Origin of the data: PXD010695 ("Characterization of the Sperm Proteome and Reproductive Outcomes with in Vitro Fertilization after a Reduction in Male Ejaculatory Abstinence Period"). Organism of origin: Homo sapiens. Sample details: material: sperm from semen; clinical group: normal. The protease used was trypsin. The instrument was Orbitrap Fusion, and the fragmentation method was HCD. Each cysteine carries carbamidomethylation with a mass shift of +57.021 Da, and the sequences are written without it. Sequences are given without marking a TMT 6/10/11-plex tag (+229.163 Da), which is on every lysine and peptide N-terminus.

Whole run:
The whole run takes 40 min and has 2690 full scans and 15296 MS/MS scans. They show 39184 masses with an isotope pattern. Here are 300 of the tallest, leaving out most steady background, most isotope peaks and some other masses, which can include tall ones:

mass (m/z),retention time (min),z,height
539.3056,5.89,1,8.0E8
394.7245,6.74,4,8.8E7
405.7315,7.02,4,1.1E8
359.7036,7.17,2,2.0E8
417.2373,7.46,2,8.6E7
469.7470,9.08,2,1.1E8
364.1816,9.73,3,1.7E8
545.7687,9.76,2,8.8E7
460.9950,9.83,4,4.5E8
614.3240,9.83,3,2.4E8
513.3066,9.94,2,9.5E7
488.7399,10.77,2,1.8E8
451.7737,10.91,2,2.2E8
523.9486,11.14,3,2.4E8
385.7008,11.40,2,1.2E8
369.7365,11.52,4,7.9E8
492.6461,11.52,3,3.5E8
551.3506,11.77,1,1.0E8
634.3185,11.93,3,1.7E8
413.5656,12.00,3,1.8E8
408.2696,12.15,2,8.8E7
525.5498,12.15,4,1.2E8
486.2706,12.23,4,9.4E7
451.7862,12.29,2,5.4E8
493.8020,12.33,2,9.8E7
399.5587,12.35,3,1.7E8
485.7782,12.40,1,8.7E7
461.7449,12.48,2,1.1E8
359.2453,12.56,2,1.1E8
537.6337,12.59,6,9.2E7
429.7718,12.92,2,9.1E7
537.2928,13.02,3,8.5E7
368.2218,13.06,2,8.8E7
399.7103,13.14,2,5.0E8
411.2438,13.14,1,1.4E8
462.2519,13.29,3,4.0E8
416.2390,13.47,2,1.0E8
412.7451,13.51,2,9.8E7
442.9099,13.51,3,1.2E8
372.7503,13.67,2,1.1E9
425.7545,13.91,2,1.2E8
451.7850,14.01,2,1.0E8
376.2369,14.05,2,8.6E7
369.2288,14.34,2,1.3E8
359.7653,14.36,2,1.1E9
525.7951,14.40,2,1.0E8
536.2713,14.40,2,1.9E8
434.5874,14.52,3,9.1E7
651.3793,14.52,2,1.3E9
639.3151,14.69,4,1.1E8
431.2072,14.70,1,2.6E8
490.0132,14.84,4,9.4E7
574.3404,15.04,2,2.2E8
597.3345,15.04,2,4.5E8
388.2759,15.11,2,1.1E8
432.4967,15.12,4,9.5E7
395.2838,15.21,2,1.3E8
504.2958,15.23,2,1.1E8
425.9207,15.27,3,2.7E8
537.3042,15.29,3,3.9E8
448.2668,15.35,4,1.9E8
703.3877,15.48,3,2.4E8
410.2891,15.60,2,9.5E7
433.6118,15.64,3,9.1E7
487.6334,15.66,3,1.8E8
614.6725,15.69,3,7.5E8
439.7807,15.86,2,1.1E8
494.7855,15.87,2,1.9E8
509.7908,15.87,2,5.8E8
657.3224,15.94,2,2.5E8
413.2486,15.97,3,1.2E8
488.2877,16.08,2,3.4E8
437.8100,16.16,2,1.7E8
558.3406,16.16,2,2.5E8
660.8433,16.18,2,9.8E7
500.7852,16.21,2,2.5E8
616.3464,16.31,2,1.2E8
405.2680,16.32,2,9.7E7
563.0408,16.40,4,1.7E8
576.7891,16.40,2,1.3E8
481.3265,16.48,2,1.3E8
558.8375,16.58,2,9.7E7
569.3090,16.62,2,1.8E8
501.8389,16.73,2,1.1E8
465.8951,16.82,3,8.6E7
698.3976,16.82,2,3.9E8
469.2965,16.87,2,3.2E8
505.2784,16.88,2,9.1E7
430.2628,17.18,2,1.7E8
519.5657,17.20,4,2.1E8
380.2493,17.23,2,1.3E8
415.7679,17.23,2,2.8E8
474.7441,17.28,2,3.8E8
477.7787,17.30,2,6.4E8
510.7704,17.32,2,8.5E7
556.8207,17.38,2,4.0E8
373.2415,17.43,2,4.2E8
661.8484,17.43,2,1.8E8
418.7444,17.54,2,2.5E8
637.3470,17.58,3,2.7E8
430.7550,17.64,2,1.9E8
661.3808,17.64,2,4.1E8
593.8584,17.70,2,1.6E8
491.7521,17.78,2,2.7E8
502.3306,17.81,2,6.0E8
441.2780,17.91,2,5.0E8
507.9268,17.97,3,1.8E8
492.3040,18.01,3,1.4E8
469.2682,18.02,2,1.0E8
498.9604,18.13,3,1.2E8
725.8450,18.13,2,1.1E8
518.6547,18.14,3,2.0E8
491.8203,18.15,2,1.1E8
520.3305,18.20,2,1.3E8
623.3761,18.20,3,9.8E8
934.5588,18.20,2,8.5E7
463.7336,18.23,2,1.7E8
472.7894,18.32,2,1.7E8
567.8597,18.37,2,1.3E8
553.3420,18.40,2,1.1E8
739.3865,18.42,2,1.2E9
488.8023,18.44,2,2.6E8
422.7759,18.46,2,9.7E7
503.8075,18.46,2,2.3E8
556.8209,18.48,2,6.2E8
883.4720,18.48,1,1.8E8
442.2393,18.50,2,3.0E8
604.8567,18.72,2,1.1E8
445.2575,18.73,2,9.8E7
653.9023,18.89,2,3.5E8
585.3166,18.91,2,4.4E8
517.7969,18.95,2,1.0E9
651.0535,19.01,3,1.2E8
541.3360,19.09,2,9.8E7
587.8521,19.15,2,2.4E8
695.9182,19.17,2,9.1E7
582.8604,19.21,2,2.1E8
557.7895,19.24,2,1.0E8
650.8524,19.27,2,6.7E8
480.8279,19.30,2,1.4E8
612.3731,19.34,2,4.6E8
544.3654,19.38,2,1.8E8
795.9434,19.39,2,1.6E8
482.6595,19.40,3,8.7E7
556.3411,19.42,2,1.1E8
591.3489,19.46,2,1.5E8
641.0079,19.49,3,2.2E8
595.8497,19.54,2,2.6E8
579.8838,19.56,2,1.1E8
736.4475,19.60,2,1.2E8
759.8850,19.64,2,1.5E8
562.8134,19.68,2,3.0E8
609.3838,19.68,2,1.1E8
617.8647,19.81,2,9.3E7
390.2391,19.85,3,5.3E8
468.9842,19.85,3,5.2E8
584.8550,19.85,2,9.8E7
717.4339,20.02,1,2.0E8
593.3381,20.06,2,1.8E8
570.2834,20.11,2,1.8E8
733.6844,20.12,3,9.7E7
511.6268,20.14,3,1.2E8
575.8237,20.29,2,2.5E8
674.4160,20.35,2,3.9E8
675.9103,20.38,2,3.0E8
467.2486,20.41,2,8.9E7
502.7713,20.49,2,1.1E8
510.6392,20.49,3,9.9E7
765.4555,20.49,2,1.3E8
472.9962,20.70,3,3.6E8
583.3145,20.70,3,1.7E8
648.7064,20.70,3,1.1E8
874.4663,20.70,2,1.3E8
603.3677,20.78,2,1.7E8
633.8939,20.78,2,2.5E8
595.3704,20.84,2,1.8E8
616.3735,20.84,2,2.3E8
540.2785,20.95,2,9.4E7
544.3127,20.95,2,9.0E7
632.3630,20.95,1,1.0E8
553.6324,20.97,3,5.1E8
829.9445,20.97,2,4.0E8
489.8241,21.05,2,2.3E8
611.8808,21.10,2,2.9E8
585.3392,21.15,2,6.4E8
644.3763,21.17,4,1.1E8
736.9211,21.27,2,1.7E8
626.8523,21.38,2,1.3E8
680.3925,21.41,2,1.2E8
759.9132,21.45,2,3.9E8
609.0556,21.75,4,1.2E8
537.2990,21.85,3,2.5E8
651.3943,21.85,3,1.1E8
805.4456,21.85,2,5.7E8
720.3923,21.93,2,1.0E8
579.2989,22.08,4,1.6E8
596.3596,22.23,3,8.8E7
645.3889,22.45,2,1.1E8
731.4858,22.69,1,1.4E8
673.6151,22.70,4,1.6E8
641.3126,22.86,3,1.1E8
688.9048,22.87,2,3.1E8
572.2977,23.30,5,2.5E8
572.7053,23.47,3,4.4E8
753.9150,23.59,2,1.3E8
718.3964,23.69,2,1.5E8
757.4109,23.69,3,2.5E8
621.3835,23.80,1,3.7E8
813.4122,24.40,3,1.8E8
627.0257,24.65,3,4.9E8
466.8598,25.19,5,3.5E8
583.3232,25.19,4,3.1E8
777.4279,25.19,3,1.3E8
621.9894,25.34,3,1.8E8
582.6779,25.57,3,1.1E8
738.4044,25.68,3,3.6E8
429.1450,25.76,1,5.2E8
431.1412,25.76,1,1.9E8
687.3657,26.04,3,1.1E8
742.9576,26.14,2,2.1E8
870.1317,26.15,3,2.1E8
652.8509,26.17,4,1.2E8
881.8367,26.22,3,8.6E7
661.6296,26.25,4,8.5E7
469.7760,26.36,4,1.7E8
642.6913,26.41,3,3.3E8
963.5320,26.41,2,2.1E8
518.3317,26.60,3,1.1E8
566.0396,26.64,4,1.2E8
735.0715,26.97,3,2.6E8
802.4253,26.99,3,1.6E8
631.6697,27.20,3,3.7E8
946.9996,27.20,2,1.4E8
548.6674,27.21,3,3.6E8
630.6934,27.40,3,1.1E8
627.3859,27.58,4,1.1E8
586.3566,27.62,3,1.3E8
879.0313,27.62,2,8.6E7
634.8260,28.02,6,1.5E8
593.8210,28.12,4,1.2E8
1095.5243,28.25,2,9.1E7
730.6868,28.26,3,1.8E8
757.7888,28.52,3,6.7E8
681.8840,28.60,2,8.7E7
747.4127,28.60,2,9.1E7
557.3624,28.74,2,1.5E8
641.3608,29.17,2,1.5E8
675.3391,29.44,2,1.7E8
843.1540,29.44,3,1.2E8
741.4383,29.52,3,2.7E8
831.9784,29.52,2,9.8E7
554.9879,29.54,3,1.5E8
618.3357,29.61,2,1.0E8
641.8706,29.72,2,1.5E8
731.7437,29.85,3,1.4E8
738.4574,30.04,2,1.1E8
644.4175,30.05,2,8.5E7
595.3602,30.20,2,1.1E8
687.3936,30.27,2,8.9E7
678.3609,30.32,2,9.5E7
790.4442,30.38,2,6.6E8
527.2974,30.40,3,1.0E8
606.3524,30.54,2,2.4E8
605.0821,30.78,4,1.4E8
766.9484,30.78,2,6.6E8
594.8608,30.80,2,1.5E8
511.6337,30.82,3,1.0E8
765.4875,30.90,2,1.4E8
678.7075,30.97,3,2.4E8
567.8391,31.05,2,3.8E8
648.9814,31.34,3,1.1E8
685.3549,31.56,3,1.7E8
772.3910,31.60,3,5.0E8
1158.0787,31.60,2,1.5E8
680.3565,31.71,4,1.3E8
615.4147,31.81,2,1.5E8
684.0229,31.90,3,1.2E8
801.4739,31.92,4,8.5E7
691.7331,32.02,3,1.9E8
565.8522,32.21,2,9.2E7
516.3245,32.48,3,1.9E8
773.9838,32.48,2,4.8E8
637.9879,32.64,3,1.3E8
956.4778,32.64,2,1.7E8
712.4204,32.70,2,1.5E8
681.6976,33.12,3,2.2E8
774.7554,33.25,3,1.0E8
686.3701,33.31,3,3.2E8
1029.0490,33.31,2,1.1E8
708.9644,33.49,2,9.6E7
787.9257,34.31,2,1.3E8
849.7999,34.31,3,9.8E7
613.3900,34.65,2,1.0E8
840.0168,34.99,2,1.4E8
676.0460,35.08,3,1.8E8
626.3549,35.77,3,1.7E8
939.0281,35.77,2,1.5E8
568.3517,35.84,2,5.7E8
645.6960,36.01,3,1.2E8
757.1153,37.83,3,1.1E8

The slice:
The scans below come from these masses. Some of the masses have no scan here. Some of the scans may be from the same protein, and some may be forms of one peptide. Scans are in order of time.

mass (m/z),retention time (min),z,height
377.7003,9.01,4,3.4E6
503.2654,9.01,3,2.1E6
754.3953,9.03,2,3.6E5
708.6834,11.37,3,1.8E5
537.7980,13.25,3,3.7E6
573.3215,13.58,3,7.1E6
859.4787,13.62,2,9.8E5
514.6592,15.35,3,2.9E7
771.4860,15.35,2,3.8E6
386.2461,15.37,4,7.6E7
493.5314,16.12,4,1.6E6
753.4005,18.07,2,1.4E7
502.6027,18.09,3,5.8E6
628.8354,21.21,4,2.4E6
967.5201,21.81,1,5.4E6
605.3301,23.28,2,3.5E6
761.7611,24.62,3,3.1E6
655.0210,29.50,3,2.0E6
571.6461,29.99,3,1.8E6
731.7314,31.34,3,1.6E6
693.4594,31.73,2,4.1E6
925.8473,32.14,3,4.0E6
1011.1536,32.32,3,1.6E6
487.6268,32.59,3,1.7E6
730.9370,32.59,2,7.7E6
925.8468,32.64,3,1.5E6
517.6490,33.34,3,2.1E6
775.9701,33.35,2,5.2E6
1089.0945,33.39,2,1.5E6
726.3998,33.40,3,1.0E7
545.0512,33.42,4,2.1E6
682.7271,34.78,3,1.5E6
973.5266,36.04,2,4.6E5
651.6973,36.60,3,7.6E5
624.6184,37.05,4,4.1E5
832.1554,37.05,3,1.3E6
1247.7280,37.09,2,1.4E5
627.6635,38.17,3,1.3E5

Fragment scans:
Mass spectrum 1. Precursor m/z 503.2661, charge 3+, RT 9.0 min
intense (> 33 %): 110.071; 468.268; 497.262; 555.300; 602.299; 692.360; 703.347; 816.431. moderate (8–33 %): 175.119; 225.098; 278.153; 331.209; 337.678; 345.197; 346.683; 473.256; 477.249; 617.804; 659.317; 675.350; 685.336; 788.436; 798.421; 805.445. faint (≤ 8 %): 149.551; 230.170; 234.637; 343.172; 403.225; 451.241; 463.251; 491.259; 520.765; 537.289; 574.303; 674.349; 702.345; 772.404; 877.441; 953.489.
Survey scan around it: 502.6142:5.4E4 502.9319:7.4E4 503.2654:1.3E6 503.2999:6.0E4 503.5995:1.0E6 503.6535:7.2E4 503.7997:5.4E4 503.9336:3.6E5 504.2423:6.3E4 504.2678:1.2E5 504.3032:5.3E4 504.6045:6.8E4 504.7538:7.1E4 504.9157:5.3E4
Sequence: DQETLHSHGVR
Match probability: 0.99
Close rivals: n/a
Peak labels:
y1: 175.119
y3: 331.209
y4: 468.268
y4 2+: 234.637
y5: 555.300
y5 2+: 278.153
y6: 692.360
y6 2+: 346.683
y7: 805.445
y7 2+: 403.225
b1: 345.197
b2: 473.256
b3: 602.299
b4: 703.347
b5: 816.431
b6: 953.489
b6 2+: 477.249
b7 2+: 520.765
b9 2+: 617.804
y4-NH3: 451.241
y5-H2O: 537.289
y6-H2O: 674.349
y6-H2O 2+: 337.678
b4-H2O: 685.336
b5-H2O: 798.421
a3: 574.303
a4: 675.350
a5: 788.436
p-H2O 3+: 497.262
HS internal: 225.098
imm(H): 110.071
whole tag: 230.170

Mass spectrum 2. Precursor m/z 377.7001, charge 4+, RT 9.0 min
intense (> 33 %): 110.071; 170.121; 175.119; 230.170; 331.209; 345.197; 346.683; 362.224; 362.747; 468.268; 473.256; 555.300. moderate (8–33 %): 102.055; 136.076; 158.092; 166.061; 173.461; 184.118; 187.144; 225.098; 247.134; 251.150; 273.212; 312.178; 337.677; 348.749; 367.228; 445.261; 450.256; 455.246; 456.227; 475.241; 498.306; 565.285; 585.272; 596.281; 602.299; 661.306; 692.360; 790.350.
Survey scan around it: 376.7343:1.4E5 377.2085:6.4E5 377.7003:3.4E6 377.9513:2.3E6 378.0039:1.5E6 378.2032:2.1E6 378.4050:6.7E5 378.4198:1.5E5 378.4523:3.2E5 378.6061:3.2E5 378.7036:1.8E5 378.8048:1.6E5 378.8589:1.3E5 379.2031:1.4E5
The same neutral mass as scan 1, in a different charge state and at about the same time. Recurring here: that scan's b2, b3, y1, y3, y4, y5, y6 and y6 2+.
Sequence: DQETLHSHGVR
Match probability: 0.99
Close rivals: n/a
Peak labels:
y1: 175.119
y3: 331.209
y4: 468.268
y5: 555.300
y6: 692.360
y6 2+: 346.683
b1: 345.197
b2: 473.256
b3: 602.299
y1-NH3: 158.092
y4-H2O: 450.256
y6-H2O 2+: 337.677
b2-H2O: 455.246
b2-NH3: 456.227
b3-NH3: 585.272
a2: 445.261
HS internal: 225.098
LH internal: 251.150
LHSH internal: 475.241
imm(E): 102.055
imm(H): 110.071
whole tag: 230.170

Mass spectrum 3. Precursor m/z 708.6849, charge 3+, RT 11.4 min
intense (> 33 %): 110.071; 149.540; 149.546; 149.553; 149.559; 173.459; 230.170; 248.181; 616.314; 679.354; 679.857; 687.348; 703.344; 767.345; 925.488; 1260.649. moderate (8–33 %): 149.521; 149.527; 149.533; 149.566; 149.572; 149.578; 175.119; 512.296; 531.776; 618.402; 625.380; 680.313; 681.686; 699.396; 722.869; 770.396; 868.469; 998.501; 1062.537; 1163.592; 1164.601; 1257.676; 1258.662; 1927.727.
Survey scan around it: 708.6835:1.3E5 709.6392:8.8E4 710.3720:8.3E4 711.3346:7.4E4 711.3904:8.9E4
Sequence: M(+15.99)STDSPPTHGQDIHVTR
Match probability: 0.99
Close rivals: n/a
Peak labels:
y1: 175.119
y4: 512.296
y5: 625.380
y7: 868.469
y8: 925.488
y9: 1062.537
y9 2+: 531.776
y10: 1163.592
y11: 1260.649
y12 2+: 679.354
y13 2+: 722.869
b4: 680.313
b5: 767.345
b4-CH4SO: 616.314
b5-CH4SO: 703.344
b8-CH4SO: 998.501
p-CH4SO 3+: 687.348
imm(H): 110.071
whole tag: 230.170
y12 2+ isotope: 679.857
y10 isotope: 1164.601

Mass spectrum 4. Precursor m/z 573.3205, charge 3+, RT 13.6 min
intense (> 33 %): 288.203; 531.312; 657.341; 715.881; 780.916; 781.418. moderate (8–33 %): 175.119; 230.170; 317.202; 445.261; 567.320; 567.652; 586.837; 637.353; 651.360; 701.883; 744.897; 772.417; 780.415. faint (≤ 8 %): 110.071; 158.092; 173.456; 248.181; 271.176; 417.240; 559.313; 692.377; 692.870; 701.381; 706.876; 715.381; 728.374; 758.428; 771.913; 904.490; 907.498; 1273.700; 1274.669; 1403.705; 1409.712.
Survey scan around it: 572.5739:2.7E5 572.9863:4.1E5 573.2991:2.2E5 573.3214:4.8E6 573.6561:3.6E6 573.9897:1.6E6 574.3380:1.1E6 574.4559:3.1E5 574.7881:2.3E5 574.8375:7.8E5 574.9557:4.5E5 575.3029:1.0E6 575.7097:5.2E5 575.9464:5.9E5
Sequence: SQPDASKEELR
Match probability: 0.99
Close rivals: n/a
Peak labels:
y1: 175.119
y2: 288.203
y7 2+: 531.312
y9: 1273.700
y9 2+: 637.353
y10 2+: 701.381
b1: 317.202
b2: 445.261
b4: 657.341
b5: 728.374
b7 2+: 586.837
b8 2+: 651.360
b9 2+: 715.881
b10 2+: 772.417
y1-NH3: 158.092
y2-NH3: 271.176
y10-H2O 2+: 692.377
y10-NH3 2+: 692.870
b9-H2O 2+: 706.876
p-H2O 3+: 567.320
whole tag: 230.170
p-H2O 3+ isotope: 567.652

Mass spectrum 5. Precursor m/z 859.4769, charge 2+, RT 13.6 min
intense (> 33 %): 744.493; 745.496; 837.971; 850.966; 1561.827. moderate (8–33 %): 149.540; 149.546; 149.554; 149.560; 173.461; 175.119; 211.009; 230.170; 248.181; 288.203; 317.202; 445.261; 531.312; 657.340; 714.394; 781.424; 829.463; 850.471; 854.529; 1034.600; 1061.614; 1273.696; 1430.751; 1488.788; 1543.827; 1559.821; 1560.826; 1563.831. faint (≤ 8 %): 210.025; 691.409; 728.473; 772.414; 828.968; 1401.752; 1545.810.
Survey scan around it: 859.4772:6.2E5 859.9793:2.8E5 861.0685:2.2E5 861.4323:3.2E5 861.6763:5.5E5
The same neutral mass as scan 4, at another charge and at about the same time. Recurring here: that scan's b1, b2, b4, b10 2+, y1, y2, y7 2+ and y9.
Sequence: SQPDASKEELR
Match probability: 0.99
Close rivals: n/a
Peak labels:
y1: 175.119
y2: 288.203
y7: 1061.614
y7 2+: 531.312
y9: 1273.696
y10: 1401.752
b1: 317.202
b2: 445.261
b4: 657.340
b9: 1430.751
b10: 1543.827
b10 2+: 772.414
p-H2O 2+: 850.471
p-NH3 2+: 850.966
whole tag: 230.170

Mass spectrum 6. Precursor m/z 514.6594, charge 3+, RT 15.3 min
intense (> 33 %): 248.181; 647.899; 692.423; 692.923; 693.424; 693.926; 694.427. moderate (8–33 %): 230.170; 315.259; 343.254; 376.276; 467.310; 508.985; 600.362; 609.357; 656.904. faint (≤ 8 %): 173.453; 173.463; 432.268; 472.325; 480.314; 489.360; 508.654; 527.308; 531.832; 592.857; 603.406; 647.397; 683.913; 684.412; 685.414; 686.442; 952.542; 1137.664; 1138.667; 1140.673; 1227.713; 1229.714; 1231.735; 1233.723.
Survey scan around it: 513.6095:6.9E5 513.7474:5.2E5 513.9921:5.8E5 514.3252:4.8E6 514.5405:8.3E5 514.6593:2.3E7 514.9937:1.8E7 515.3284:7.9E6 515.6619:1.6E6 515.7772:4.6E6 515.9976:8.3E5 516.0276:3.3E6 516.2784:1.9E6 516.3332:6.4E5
Sequence: LHEAEKK
Match probability: 0.90
Close rivals: n/a
Peak labels:
y1: 376.276
y4 2+: 467.310
y5 2+: 531.832
y6 2+: 600.362
b1: 343.254
b2: 480.314
b3: 609.357
a1: 315.259
p-H2O 3+: 508.654
p-NH3 3+: 508.985
whole tag: 230.170

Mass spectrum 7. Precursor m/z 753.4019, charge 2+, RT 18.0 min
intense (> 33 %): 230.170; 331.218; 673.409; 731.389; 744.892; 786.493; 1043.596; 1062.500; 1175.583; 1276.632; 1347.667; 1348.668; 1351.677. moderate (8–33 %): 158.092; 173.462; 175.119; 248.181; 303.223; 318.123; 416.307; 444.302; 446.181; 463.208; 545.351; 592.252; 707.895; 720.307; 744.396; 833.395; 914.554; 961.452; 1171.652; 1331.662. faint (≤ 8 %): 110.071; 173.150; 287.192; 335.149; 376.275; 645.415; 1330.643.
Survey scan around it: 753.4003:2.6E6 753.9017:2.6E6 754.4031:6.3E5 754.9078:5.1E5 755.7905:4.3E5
Sequence: TITQLQEQCR
Match probability: 0.99
Close rivals: n/a
Peak labels:
y1: 175.119
y2: 335.149
y3: 463.208
y4: 592.252
y5: 720.307
y6: 833.395
y7: 961.452
y8: 1062.500
y9: 1175.583
b1: 331.218
b2: 444.302
b3: 545.351
b4: 673.409
b5: 786.493
b6: 914.554
b7: 1043.596
b8: 1171.652
y1-NH3: 158.092
y2-NH3: 318.123
y3-NH3: 446.181
a1: 303.223
a2: 416.307
a4: 645.415
p-H2O 2+: 744.396
p-NH3 2+: 744.892
whole tag: 230.170

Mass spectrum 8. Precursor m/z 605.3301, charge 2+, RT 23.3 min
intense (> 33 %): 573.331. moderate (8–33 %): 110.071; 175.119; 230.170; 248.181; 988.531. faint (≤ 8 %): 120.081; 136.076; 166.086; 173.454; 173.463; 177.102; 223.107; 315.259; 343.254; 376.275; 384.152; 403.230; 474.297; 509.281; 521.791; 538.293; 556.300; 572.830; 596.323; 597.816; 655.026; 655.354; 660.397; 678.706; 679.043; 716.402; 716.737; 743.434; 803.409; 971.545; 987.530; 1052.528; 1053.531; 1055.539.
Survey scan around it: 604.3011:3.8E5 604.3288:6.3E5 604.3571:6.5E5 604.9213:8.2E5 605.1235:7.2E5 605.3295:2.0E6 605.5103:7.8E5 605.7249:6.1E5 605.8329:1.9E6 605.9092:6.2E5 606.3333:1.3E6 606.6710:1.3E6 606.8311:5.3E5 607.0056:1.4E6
Sequence: LMVSM(+15.99)LDR
Match probability: 0.90
Close rivals: n/a
Peak labels:
y1: 175.119
y3: 403.230
b1: 343.254
b2: 474.297
b4: 660.397
y7-CH4SO: 803.409
b5-CH4SO: 743.434
b7-CH4SO: 971.545
a1: 315.259
p-CH4SO 2+: 573.331
p-H2O 2+: 596.323
whole tag: 230.170

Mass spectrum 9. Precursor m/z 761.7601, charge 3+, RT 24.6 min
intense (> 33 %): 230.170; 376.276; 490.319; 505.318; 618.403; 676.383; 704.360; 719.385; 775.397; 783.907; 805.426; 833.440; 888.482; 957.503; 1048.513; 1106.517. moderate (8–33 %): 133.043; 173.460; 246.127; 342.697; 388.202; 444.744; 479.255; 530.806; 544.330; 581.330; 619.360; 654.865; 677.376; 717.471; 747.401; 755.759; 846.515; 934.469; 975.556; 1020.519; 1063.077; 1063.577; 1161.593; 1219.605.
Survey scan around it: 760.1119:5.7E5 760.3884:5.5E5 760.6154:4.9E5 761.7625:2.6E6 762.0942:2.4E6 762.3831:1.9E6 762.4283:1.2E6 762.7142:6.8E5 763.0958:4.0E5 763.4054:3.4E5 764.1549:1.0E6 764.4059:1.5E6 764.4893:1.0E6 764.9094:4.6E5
Sequence: EKTNETFEEVIEK
Match probability: 0.99
Close rivals: n/a
Peak labels:
y1: 376.276
y2: 505.318
y3: 618.403
y4: 717.471
y5: 846.515
y6: 975.556
b5 2+: 530.806
b6 2+: 581.330
b7 2+: 654.865
b8 2+: 719.385
b9 2+: 783.907
b10 2+: 833.440
b9-NH3 2+: 775.397
p-H2O 3+: 755.759
whole tag: 230.170

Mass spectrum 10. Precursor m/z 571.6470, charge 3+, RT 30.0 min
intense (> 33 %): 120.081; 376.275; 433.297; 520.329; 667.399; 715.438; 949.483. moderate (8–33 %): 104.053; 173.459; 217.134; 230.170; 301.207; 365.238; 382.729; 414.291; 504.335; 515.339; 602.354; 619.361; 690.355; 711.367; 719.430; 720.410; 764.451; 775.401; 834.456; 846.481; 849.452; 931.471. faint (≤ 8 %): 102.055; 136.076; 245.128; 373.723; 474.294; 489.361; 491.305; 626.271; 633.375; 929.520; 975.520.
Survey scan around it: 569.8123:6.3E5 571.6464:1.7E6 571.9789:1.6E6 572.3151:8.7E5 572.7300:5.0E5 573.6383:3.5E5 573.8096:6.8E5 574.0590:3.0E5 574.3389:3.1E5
Sequence: AITGFDDPFSGK
Match probability: 0.99
Close rivals: n/a
Peak labels:
y1: 376.275
y2: 433.297
y3: 520.329
y4: 667.399
y5: 764.451
y5 2+: 382.729
b1: 301.207
b2: 414.291
b3: 515.339
b5: 719.430
b6: 834.456
b7: 949.483
y5-H2O 2+: 373.723
b7-H2O: 931.471
PF-CO internal: 217.134
PF internal: 245.128
imm(F): 120.081
whole tag: 230.170

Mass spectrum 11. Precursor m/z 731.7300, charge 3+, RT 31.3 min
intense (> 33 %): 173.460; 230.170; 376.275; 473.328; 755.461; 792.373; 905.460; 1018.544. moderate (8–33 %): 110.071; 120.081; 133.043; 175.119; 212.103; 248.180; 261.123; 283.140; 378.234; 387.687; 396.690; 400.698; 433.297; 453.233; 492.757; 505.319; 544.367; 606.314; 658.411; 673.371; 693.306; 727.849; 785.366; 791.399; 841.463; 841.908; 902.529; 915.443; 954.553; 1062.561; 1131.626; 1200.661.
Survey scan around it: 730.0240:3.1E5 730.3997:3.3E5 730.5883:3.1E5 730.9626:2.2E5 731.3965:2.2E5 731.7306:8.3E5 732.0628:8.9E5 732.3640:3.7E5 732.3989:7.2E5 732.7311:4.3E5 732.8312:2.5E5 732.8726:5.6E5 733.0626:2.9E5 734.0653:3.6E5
Sequence: DNM(+15.99)SVILICFPNAPK
Match probability: 0.99
Close rivals: n/a
Peak labels:
y1: 376.275
y2: 473.328
y3: 544.367
y4: 658.411
y5: 755.461
y5 2+: 378.234
y6: 902.529
y7: 1062.561
b4: 693.306
b5: 792.373
b6: 905.460
b7: 1018.544
b8: 1131.626
b6-CH4SO: 841.463
PN internal: 212.103
PNA internal: 283.140
imm(F): 120.081
imm(C(cam)): 133.043
whole tag: 230.170

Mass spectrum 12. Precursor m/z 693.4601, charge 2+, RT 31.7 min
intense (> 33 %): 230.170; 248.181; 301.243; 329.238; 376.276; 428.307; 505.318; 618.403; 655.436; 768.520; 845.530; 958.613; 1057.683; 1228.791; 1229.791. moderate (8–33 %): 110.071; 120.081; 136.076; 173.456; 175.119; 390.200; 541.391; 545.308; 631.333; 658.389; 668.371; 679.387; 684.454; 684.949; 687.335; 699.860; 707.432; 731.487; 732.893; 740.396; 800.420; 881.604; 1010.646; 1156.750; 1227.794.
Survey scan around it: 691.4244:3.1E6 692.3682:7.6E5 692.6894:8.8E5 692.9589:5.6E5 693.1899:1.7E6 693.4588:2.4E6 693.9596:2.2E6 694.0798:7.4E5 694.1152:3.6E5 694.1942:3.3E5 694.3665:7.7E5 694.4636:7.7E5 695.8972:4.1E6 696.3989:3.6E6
Sequence: VVLNLIEK
Match probability: 0.99
Close rivals: n/a
Peak labels:
y1: 376.276
y2: 505.318
y3: 618.403
y4: 731.487
y5: 845.530
y6: 958.613
y7: 1057.683
b1: 329.238
b2: 428.307
b3: 541.391
b4: 655.436
b5: 768.520
b6: 881.604
b7: 1010.646
a1: 301.243
p-H2O 2+: 684.454
p-NH3 2+: 684.949
whole tag: 230.170

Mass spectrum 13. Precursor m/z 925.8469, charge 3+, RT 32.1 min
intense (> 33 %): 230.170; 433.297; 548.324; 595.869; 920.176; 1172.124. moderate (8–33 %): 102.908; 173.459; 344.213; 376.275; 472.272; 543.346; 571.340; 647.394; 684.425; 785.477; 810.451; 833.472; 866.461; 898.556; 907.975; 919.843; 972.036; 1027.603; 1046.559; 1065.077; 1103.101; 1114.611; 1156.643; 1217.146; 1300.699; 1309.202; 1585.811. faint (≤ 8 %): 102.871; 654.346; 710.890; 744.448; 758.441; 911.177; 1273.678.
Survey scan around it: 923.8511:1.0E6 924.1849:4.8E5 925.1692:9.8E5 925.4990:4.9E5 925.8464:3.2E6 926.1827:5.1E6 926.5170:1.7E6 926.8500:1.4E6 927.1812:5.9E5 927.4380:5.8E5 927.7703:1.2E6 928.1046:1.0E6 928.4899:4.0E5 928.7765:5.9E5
Sequence: NQVLTLEEWQDKWVN(+0.98)GK
Match probability: 0.99
Close rivals: n/a
Peak labels:
y1: 376.275
y2: 433.297
y3: 548.324
y4: 647.394
y5: 833.472
y6 2+: 595.869
y9 2+: 810.451
y13 2+: 1046.559
y14 2+: 1103.101
b1: 344.213
b2: 472.272
b3: 571.340
b4: 684.425
b5: 785.477
b6: 898.556
b7: 1027.603
b8: 1156.643
b11: 1585.811
b12 2+: 972.036
b13 2+: 1065.077
b14 2+: 1114.611
b15 2+: 1172.124
y10-NH3 2+: 866.461
a3: 543.346
p-H2O 3+: 919.843
p-NH3 3+: 920.176
DKWV internal: 758.441
whole tag: 230.170

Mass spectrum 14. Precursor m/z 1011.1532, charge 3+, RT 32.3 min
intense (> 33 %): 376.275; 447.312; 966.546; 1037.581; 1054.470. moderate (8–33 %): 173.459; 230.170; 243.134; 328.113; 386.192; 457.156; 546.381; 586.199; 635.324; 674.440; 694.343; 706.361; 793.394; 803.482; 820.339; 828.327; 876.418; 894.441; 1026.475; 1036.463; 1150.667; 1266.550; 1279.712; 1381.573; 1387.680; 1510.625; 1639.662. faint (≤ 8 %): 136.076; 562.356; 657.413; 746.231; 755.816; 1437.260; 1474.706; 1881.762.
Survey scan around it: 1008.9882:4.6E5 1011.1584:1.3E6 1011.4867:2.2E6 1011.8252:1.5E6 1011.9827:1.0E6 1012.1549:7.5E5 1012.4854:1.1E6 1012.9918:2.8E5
Sequence: EEFASTCPDDEEIELAYEQVAK
Match probability: 0.99
Close rivals: n/a
Peak labels:
y1: 376.275
y2: 447.312
y3: 546.381
y4: 674.440
y5: 803.482
y6: 966.546
y7: 1037.581
y8: 1150.667
y9: 1279.712
b3: 635.324
b4: 706.361
b5: 793.394
b6: 894.441
b7: 1054.470
b9: 1266.550
b10: 1381.573
b11: 1510.625
b12: 1639.662
y4-NH3: 657.413
b7-H2O: 1036.463
a7: 1026.475
EI internal: 243.134
PDD internal: 328.113
PDDE internal: 457.156
PDDEE internal: 586.199
imm(Y): 136.076
whole tag: 230.170

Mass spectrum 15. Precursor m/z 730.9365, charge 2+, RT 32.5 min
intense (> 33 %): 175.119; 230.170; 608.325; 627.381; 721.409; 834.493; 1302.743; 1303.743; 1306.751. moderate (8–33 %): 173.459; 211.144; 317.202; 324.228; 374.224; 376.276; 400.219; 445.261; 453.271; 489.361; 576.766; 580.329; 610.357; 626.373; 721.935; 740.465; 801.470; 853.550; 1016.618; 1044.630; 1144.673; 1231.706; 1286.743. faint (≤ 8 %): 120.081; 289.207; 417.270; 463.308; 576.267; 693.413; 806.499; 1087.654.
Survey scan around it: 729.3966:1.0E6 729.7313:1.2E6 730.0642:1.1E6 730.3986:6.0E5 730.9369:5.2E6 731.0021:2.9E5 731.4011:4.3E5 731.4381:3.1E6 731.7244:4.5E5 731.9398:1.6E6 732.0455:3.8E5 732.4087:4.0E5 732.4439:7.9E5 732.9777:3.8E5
Sequence: SGAYLIPLLER
Match probability: 0.99
Close rivals: n/a
Peak labels:
y1: 175.119
y5: 627.381
y6: 740.465
y7: 853.550
y8: 1016.618
y9: 1087.654
y10: 1144.673
b1: 317.202
b2: 374.224
b3: 445.261
b4: 608.325
b5: 721.409
b6: 834.493
b8: 1044.630
y3-NH3: 400.219
y5-NH3: 610.357
a1: 289.207
a3: 417.270
a4: 580.329
a5: 693.413
a6: 806.499
p-H2O 2+: 721.935
IP internal: 211.144
LIP internal: 324.228
PLLE internal: 453.271
whole tag: 230.170

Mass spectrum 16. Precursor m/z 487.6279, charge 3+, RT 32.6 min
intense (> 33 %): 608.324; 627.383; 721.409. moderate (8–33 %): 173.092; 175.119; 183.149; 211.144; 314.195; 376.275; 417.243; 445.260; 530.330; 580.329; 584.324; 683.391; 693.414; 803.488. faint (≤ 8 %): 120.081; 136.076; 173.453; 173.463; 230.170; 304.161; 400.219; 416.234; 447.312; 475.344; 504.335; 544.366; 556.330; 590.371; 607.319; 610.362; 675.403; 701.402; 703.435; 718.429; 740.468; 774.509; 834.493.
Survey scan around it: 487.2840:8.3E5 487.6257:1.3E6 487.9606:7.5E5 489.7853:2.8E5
The same neutral mass as scan 15, at another charge and at about the same time. Shared peaks include that scan's b3, b4, b5, b6, y1, y5 and y6.
Sequence: SGAYLIPLLER
Match probability: 0.99
Close rivals: n/a
Peak labels:
y1: 175.119
y2: 304.161
y3: 417.243
y4: 530.330
y5: 627.383
y5 2+: 314.195
y6: 740.468
b3: 445.260
b4: 608.324
b5: 721.409
b6: 834.493
y3-NH3: 400.219
y5-NH3: 610.362
a4: 580.329
a5: 693.414
IP-CO internal: 183.149
IP internal: 211.144
imm(Y): 136.076
whole tag: 230.170

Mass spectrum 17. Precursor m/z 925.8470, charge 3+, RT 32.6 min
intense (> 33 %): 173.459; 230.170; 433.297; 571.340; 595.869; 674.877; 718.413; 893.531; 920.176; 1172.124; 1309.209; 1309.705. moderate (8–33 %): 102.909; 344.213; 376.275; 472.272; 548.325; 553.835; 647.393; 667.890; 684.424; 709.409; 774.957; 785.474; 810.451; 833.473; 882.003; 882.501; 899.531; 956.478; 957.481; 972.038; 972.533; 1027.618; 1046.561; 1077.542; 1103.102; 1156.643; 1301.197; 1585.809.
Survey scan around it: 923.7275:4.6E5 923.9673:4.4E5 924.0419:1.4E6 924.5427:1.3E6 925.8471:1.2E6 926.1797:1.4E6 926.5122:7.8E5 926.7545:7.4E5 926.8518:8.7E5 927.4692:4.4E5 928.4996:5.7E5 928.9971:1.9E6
Same precursor as scan 13. Recurring here: that scan's y2, y3, y4, y5, y6 2+, y9 2+, y13 2+ and y14 2+.
Sequence: NQVLTLEEWQDKWVN(+0.98)GK
Match probability: 0.99
Close rivals: n/a
Peak labels:
y1: 376.275
y2: 433.297
y3: 548.325
y4: 647.393
y5: 833.473
y6 2+: 595.869
y9 2+: 810.451
y13 2+: 1046.561
y14 2+: 1103.102
b1: 344.213
b2: 472.272
b3: 571.340
b4: 684.424
b5: 785.474
b8: 1156.643
b11: 1585.809
b12 2+: 972.038
b15 2+: 1172.124
p-NH3 3+: 920.176
whole tag: 230.170
b12 2+ isotope: 972.533

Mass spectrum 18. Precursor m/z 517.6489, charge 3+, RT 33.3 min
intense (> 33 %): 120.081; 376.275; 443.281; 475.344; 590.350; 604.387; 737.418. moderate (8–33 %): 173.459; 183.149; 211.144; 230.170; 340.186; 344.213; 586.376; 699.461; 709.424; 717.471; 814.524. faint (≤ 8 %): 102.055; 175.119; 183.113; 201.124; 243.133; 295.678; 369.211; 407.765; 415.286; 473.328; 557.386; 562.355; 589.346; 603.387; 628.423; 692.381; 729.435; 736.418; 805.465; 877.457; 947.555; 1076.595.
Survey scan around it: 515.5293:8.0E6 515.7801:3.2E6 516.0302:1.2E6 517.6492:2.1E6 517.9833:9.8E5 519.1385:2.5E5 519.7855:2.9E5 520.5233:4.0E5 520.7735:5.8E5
Sequence: NVFFPLEVK
Match probability: 0.99
Close rivals: n/a
Peak labels:
y1: 376.275
y2: 475.344
y3: 604.387
y4: 717.471
y5: 814.524
y5 2+: 407.765
b1: 344.213
b2: 443.281
b3: 590.350
b4: 737.418
b6: 947.555
b7: 1076.595
y3-H2O: 586.376
y4-H2O: 699.461
a2: 415.286
a3: 562.355
a4: 709.424
PL-CO internal: 183.149
PL internal: 211.144
LE internal: 243.133
PLE internal: 340.186
imm(E): 102.055
imm(F): 120.081
whole tag: 230.170

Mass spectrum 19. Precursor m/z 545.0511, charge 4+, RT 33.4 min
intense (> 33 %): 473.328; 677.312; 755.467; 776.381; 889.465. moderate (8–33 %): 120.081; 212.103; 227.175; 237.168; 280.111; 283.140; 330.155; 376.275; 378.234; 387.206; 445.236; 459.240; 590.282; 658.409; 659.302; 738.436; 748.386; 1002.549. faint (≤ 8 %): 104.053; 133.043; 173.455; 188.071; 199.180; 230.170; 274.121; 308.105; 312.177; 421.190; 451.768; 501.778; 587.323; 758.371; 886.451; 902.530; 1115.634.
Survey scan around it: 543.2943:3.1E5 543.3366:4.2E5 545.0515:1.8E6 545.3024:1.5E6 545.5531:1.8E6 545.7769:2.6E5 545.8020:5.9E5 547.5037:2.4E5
Relative to scan 11, this peptide measures about 15.99 Da lighter. Recurring here: that scan's y1, y2, y4, y5, y5 2+ and y6. Shifted by that mass: scan 11's b4 to 677.312, b5 to 776.381, b6 to 889.465, b7 to 1002.549, b8 to 1115.634.
Sequence: DNMSVILICFPNAPK
Match probability: 0.99
Close rivals: n/a
Peak labels:
y1: 376.275
y2: 473.328
y2 2+: 237.168
y4: 658.409
y5: 755.467
y5 2+: 378.234
y6: 902.530
y6 2+: 451.768
b2: 459.240
b3: 590.282
b4: 677.312
b5: 776.381
b6: 889.465
b7: 1002.549
b8: 1115.634
y5-NH3: 738.436
b4-H2O: 659.302
b5-H2O: 758.371
a5: 748.386
IL-CO internal: 199.180
PN internal: 212.103
IL internal: 227.175
IC internal: 274.121
CF-CO internal: 280.111
PNA internal: 283.140
CF internal: 308.105
LIC internal: 387.206
ICF internal: 421.190
imm(M): 104.053
imm(F): 120.081
imm(C(cam)): 133.043
whole tag: 230.170

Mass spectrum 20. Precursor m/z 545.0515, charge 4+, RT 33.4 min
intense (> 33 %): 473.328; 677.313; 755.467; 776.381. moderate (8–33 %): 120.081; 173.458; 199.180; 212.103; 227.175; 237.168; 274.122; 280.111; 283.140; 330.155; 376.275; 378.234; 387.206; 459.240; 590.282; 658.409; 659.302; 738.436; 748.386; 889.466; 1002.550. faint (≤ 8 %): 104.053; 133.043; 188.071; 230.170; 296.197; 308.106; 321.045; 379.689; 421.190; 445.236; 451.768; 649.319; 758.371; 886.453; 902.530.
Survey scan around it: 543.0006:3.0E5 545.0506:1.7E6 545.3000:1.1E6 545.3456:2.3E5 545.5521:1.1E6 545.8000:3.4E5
Same precursor as scan 19 and at about the same time. Recurring here: that scan's y1, y2, y2 2+, y4, y5, y5 2+, y6 and y6 2+.
Sequence: DNMSVILICFPNAPK
Match probability: 0.99
Close rivals: n/a
Peak labels:
y1: 376.275
y2: 473.328
y2 2+: 237.168
y4: 658.409
y5: 755.467
y5 2+: 378.234
y6: 902.530
y6 2+: 451.768
b2: 459.240
b3: 590.282
b4: 677.313
b5: 776.381
b6: 889.466
b7: 1002.550
y5-NH3: 738.436
b4-H2O: 659.302
b5-H2O: 758.371
a4: 649.319
a5: 748.386
IL-CO internal: 199.180
PN internal: 212.103
IL internal: 227.175
IC internal: 274.122
CF-CO internal: 280.111
PNA internal: 283.140
CF internal: 308.106
LIC internal: 387.206
ICF internal: 421.190
imm(M): 104.053
imm(F): 120.081
imm(C(cam)): 133.043
whole tag: 230.170

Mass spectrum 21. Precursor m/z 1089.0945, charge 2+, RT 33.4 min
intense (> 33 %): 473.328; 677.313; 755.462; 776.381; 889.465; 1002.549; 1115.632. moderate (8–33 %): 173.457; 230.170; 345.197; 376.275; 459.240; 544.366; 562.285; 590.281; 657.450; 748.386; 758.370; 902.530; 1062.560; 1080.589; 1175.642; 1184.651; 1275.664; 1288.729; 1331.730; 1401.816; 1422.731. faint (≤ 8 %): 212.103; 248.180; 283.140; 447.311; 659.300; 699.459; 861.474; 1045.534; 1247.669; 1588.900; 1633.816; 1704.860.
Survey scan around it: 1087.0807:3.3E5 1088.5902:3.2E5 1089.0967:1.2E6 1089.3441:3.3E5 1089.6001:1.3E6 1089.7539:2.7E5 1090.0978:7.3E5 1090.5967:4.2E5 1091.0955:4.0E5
The same neutral mass as scan 19, in a different charge state and at about the same time. Shared peaks include that scan's b5, b6, b7, b8, y1, y2, y5 and y6.
Sequence: DNMSVILICFPNAPK
Match probability: 0.99
Close rivals: n/a
Peak labels:
y1: 376.275
y2: 473.328
y3: 544.366
y5: 755.462
y6: 902.530
y7: 1062.560
y8: 1175.642
y9: 1288.729
y10: 1401.816
b1: 345.197
b2: 459.240
b3: 590.281
b4: 677.313
b5: 776.381
b6: 889.465
b7: 1002.549
b8: 1115.632
b9: 1275.664
b10: 1422.731
b12: 1633.816
b13: 1704.860
y7-NH3: 1045.534
b4-H2O: 659.300
b5-H2O: 758.370
a3: 562.285
a5: 748.386
a6: 861.474
a9: 1247.669
p-NH3 2+: 1080.589
PN internal: 212.103
PNA internal: 283.140
whole tag: 230.170

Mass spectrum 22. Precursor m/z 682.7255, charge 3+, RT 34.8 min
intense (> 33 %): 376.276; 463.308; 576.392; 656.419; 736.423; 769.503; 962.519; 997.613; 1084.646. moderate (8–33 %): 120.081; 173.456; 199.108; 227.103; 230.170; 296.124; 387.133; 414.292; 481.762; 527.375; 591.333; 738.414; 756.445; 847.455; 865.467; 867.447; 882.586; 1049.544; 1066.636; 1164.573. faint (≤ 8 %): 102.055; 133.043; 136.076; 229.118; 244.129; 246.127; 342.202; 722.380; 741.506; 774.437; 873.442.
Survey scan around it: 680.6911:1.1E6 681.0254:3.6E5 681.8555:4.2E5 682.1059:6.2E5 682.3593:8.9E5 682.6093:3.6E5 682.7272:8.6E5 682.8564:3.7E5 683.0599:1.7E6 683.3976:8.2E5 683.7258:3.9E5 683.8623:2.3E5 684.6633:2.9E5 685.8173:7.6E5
Sequence: ALLELIDSPECLSK
Match probability: 0.99
Close rivals: n/a
Peak labels:
y1: 376.276
y2: 463.308
y3: 576.392
y4: 736.423
y5: 865.467
y6: 962.519
y6 2+: 481.762
y7: 1049.544
y8: 1164.573
b2: 414.292
b3: 527.375
b4: 656.419
b5: 769.503
b6: 882.586
b7: 997.613
b8: 1084.646
y5-H2O: 847.455
b8-H2O: 1066.636
a5: 741.506
PE-CO internal: 199.108
PE internal: 227.103
ID internal: 229.118
LID internal: 342.202
PEC internal: 387.133
imm(E): 102.055
imm(C(cam)): 133.043
whole tag: 230.170

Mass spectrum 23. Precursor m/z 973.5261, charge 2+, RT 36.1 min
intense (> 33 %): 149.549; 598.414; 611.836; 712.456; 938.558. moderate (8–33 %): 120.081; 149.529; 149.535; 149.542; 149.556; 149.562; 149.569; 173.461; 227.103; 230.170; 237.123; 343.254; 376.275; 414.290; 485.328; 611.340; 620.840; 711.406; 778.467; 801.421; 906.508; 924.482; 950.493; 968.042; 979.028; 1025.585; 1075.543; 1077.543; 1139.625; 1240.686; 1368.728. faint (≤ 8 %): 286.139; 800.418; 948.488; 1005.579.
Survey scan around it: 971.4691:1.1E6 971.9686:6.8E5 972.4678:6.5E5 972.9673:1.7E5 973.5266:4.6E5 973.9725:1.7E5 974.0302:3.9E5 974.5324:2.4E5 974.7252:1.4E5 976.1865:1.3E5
Sequence: LAALNPESNTAGLDIFA
Match probability: 0.99
Close rivals: n/a
Peak labels:
y2: 237.123
b1: 343.254
b2: 414.290
b3: 485.328
b4: 598.414
b5: 712.456
b7: 938.558
b8: 1025.585
b9: 1139.625
b10: 1240.686
b12: 1368.728
PE internal: 227.103
GLD internal: 286.139
imm(F): 120.081
whole tag: 230.170

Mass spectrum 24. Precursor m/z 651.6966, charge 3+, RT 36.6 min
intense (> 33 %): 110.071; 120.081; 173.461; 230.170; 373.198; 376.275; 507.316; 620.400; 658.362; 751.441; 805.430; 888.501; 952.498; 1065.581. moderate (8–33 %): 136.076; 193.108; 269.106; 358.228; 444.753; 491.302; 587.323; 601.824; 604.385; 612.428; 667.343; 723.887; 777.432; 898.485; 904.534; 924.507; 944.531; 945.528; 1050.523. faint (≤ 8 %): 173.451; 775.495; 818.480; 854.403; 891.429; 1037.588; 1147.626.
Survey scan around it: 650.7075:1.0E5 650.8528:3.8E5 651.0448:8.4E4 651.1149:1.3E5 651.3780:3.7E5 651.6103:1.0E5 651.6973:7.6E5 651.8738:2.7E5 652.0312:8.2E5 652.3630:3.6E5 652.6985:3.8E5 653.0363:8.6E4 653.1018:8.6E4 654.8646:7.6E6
Sequence: ELDAFFLHMLMK
Match probability: 0.99
Close rivals: n/a
Peak labels:
y1: 376.275
y2: 507.316
y3: 620.400
y4: 751.441
y5: 888.501
y5 2+: 444.753
b3: 587.323
b4: 658.362
b5: 805.430
b6: 952.498
b7: 1065.581
b8 2+: 601.824
b9 2+: 667.343
b10 2+: 723.887
a5: 777.432
a6: 924.507
a7: 1037.588
HM internal: 269.106
imm(H): 110.071
imm(F): 120.081
whole tag: 230.170

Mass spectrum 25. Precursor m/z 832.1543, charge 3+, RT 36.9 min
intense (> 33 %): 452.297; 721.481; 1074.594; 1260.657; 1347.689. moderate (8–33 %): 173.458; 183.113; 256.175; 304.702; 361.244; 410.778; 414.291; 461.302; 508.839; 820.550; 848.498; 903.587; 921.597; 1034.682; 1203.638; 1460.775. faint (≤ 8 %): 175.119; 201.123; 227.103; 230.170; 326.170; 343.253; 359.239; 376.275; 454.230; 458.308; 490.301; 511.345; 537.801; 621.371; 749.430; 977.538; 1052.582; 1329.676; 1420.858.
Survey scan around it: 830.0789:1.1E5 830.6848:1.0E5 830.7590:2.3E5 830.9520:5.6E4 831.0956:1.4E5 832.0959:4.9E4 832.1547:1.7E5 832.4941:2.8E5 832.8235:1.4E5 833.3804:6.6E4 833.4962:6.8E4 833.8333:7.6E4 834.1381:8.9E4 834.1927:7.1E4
Sequence: LAPPLVTLLSGEPEVQYVALR
Match probability: 0.99
Close rivals: n/a
Peak labels:
y1: 175.119
y3: 359.239
y4: 458.308
y5: 621.371
y6: 749.430
y7: 848.498
y8: 977.538
y9: 1074.594
y9 2+: 537.801
y10: 1203.638
y11: 1260.657
y12: 1347.689
y13: 1460.775
b1: 343.253
b2: 414.291
b3: 511.345
b5: 721.481
b6: 820.550
b7: 921.597
b8: 1034.682
b12: 1420.858
y12-H2O: 1329.676
b7-H2O: 903.587
VT-H2O internal: 183.113
VT internal: 201.123
EP internal: 227.103
PEV internal: 326.170
PEVQ internal: 454.230
whole tag: 230.170

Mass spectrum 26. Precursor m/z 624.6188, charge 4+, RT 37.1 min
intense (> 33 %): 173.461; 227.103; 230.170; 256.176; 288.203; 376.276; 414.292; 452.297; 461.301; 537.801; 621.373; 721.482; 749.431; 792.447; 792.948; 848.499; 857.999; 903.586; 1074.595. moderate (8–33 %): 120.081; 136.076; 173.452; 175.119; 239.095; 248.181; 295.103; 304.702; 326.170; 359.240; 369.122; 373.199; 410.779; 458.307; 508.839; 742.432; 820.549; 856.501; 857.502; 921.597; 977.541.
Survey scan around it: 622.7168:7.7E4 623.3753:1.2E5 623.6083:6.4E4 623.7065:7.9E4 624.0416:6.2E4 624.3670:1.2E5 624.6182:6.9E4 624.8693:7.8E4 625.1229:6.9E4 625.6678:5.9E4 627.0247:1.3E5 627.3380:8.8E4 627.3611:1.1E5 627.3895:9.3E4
Sequence: LAPPLVTLLSGEPEVQYVALR via the M+1 peak
Match probability: 0.99
Close rivals: n/a
Peak labels:
y1: 175.119
y2: 288.203
y3: 359.240
y4: 458.307
y5: 621.373
y6: 749.431
y7: 848.499
y8: 977.541
y9: 1074.595
y9 2+: 537.801
b2: 414.292
b5: 721.482
b6: 820.549
b7: 921.597
b7-H2O: 903.586
EP internal: 227.103
PEV internal: 326.170
imm(Y): 136.076
whole tag: 230.170

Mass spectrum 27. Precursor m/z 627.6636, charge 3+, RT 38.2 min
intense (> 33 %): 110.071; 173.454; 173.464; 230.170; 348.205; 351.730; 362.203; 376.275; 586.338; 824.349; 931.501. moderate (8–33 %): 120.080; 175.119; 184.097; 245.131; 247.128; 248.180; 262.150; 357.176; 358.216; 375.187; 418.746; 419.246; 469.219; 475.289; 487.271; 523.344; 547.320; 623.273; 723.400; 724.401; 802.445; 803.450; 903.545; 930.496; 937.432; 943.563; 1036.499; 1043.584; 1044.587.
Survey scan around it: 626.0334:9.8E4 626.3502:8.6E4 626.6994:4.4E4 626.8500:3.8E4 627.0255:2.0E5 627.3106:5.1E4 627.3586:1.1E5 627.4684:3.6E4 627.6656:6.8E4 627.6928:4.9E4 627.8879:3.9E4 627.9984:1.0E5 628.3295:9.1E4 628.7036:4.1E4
Sequence: no confident match
Some peaks fit a peptide that may have been co-isolated: EQVHLIQNAIIESR (3+), giving y1 175.119, y2 262.150, b2 487.271, b3 586.338, b4 723.400, y7 802.445, y8 930.496, y9 1043.584

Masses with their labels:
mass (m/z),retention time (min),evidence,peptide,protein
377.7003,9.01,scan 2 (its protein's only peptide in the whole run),DQETLHSHGVR,RBCK1 (rests on one peptide)
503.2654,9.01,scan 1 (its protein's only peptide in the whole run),DQETLHSHGVR,RBCK1 (rests on one peptide)
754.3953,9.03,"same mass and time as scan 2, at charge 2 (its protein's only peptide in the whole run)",DQETLHSHGVR,RBCK1 (rests on one peptide)
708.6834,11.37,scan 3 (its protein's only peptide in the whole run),M(+15.99)STDSPPTHGQDIHVTR,SPATA19 (rests on one peptide)
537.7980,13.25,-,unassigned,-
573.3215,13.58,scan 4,SQPDASKEELR,CCDC183
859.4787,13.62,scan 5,SQPDASKEELR,CCDC183
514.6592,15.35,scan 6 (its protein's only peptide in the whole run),LHEAEKK,CENPF (rests on one peptide)
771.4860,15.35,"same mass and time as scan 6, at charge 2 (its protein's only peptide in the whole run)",LHEAEKK,CENPF (rests on one peptide)
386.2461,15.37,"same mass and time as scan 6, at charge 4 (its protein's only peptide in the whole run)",LHEAEKK,CENPF (rests on one peptide)
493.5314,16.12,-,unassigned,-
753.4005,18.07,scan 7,TITQLQEQCR,CCDC183
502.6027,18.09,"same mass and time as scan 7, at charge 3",TITQLQEQCR,CCDC183
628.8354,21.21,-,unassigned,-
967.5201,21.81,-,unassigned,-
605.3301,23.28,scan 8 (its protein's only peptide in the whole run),LMVSM(+15.99)LDR,SRI (rests on one peptide)
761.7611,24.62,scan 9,EKTNETFEEVIEK,DNAI7
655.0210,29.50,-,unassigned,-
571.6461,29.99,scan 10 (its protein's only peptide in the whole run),AITGFDDPFSGK,DSP (rests on one peptide)
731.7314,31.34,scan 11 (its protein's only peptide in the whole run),DNM(+15.99)SVILICFPNAPK,PPM1A (rests on one peptide)
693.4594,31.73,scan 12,VVLNLIEK,DNAI7
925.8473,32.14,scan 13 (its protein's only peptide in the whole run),NQVLTLEEWQDKWVN(+0.98)GK,TPMT (rests on one peptide)
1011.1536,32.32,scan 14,EEFASTCPDDEEIELAYEQVAK,CLIC1
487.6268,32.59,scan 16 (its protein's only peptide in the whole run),SGAYLIPLLER,DDX6 (rests on one peptide)
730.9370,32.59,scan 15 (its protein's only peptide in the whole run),SGAYLIPLLER,DDX6 (rests on one peptide)
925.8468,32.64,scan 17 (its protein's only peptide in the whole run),NQVLTLEEWQDKWVN(+0.98)GK,TPMT (rests on one peptide)
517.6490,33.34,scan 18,NVFFPLEVK,C2CD6
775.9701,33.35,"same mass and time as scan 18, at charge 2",NVFFPLEVK,C2CD6
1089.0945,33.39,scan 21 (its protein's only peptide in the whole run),DNMSVILICFPNAPK,PPM1A (rests on one peptide)
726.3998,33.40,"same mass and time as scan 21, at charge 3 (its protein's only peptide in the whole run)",DNMSVILICFPNAPK,PPM1A (rests on one peptide)
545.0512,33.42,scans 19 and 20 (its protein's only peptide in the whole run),DNMSVILICFPNAPK,PPM1A (rests on one peptide)
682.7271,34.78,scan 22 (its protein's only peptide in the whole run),ALLELIDSPECLSK,RANBP17 (rests on one peptide)
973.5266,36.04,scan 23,LAALNPESNTAGLDIFA,CLIC1
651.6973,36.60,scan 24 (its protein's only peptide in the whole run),ELDAFFLHMLMK,SCGN (rests on one peptide)
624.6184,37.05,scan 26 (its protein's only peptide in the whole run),LAPPLVTLLSGEPEVQYVALR via the M+1 peak,AP2B1 (rests on one peptide)
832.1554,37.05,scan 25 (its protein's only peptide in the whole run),LAPPLVTLLSGEPEVQYVALR,AP2B1 (rests on one peptide)
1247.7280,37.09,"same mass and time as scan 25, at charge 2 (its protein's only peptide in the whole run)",LAPPLVTLLSGEPEVQYVALR,AP2B1 (rests on one peptide)
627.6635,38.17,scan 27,unassigned,-

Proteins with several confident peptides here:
- Scans 4, 5 and 7: 2 peptides of Coiled-coil domain-containing protein 183 (CCDC183, Q5T5S1). These scans cover residues 18-27 and 133-143 of its 534 residues.
- Scans 9 and 12: 2 peptides of Dynein axonemal intermediate chain 7 (DNAI7, Q6TDU7). These scans cover residues 122-134 and 137-144 of its 716 residues.
- Scans 14 and 23: 2 peptides of Chloride intracellular channel protein 1 (CLIC1, O00299). These scans cover residues 96-112 and 217-238 of its 241 residues.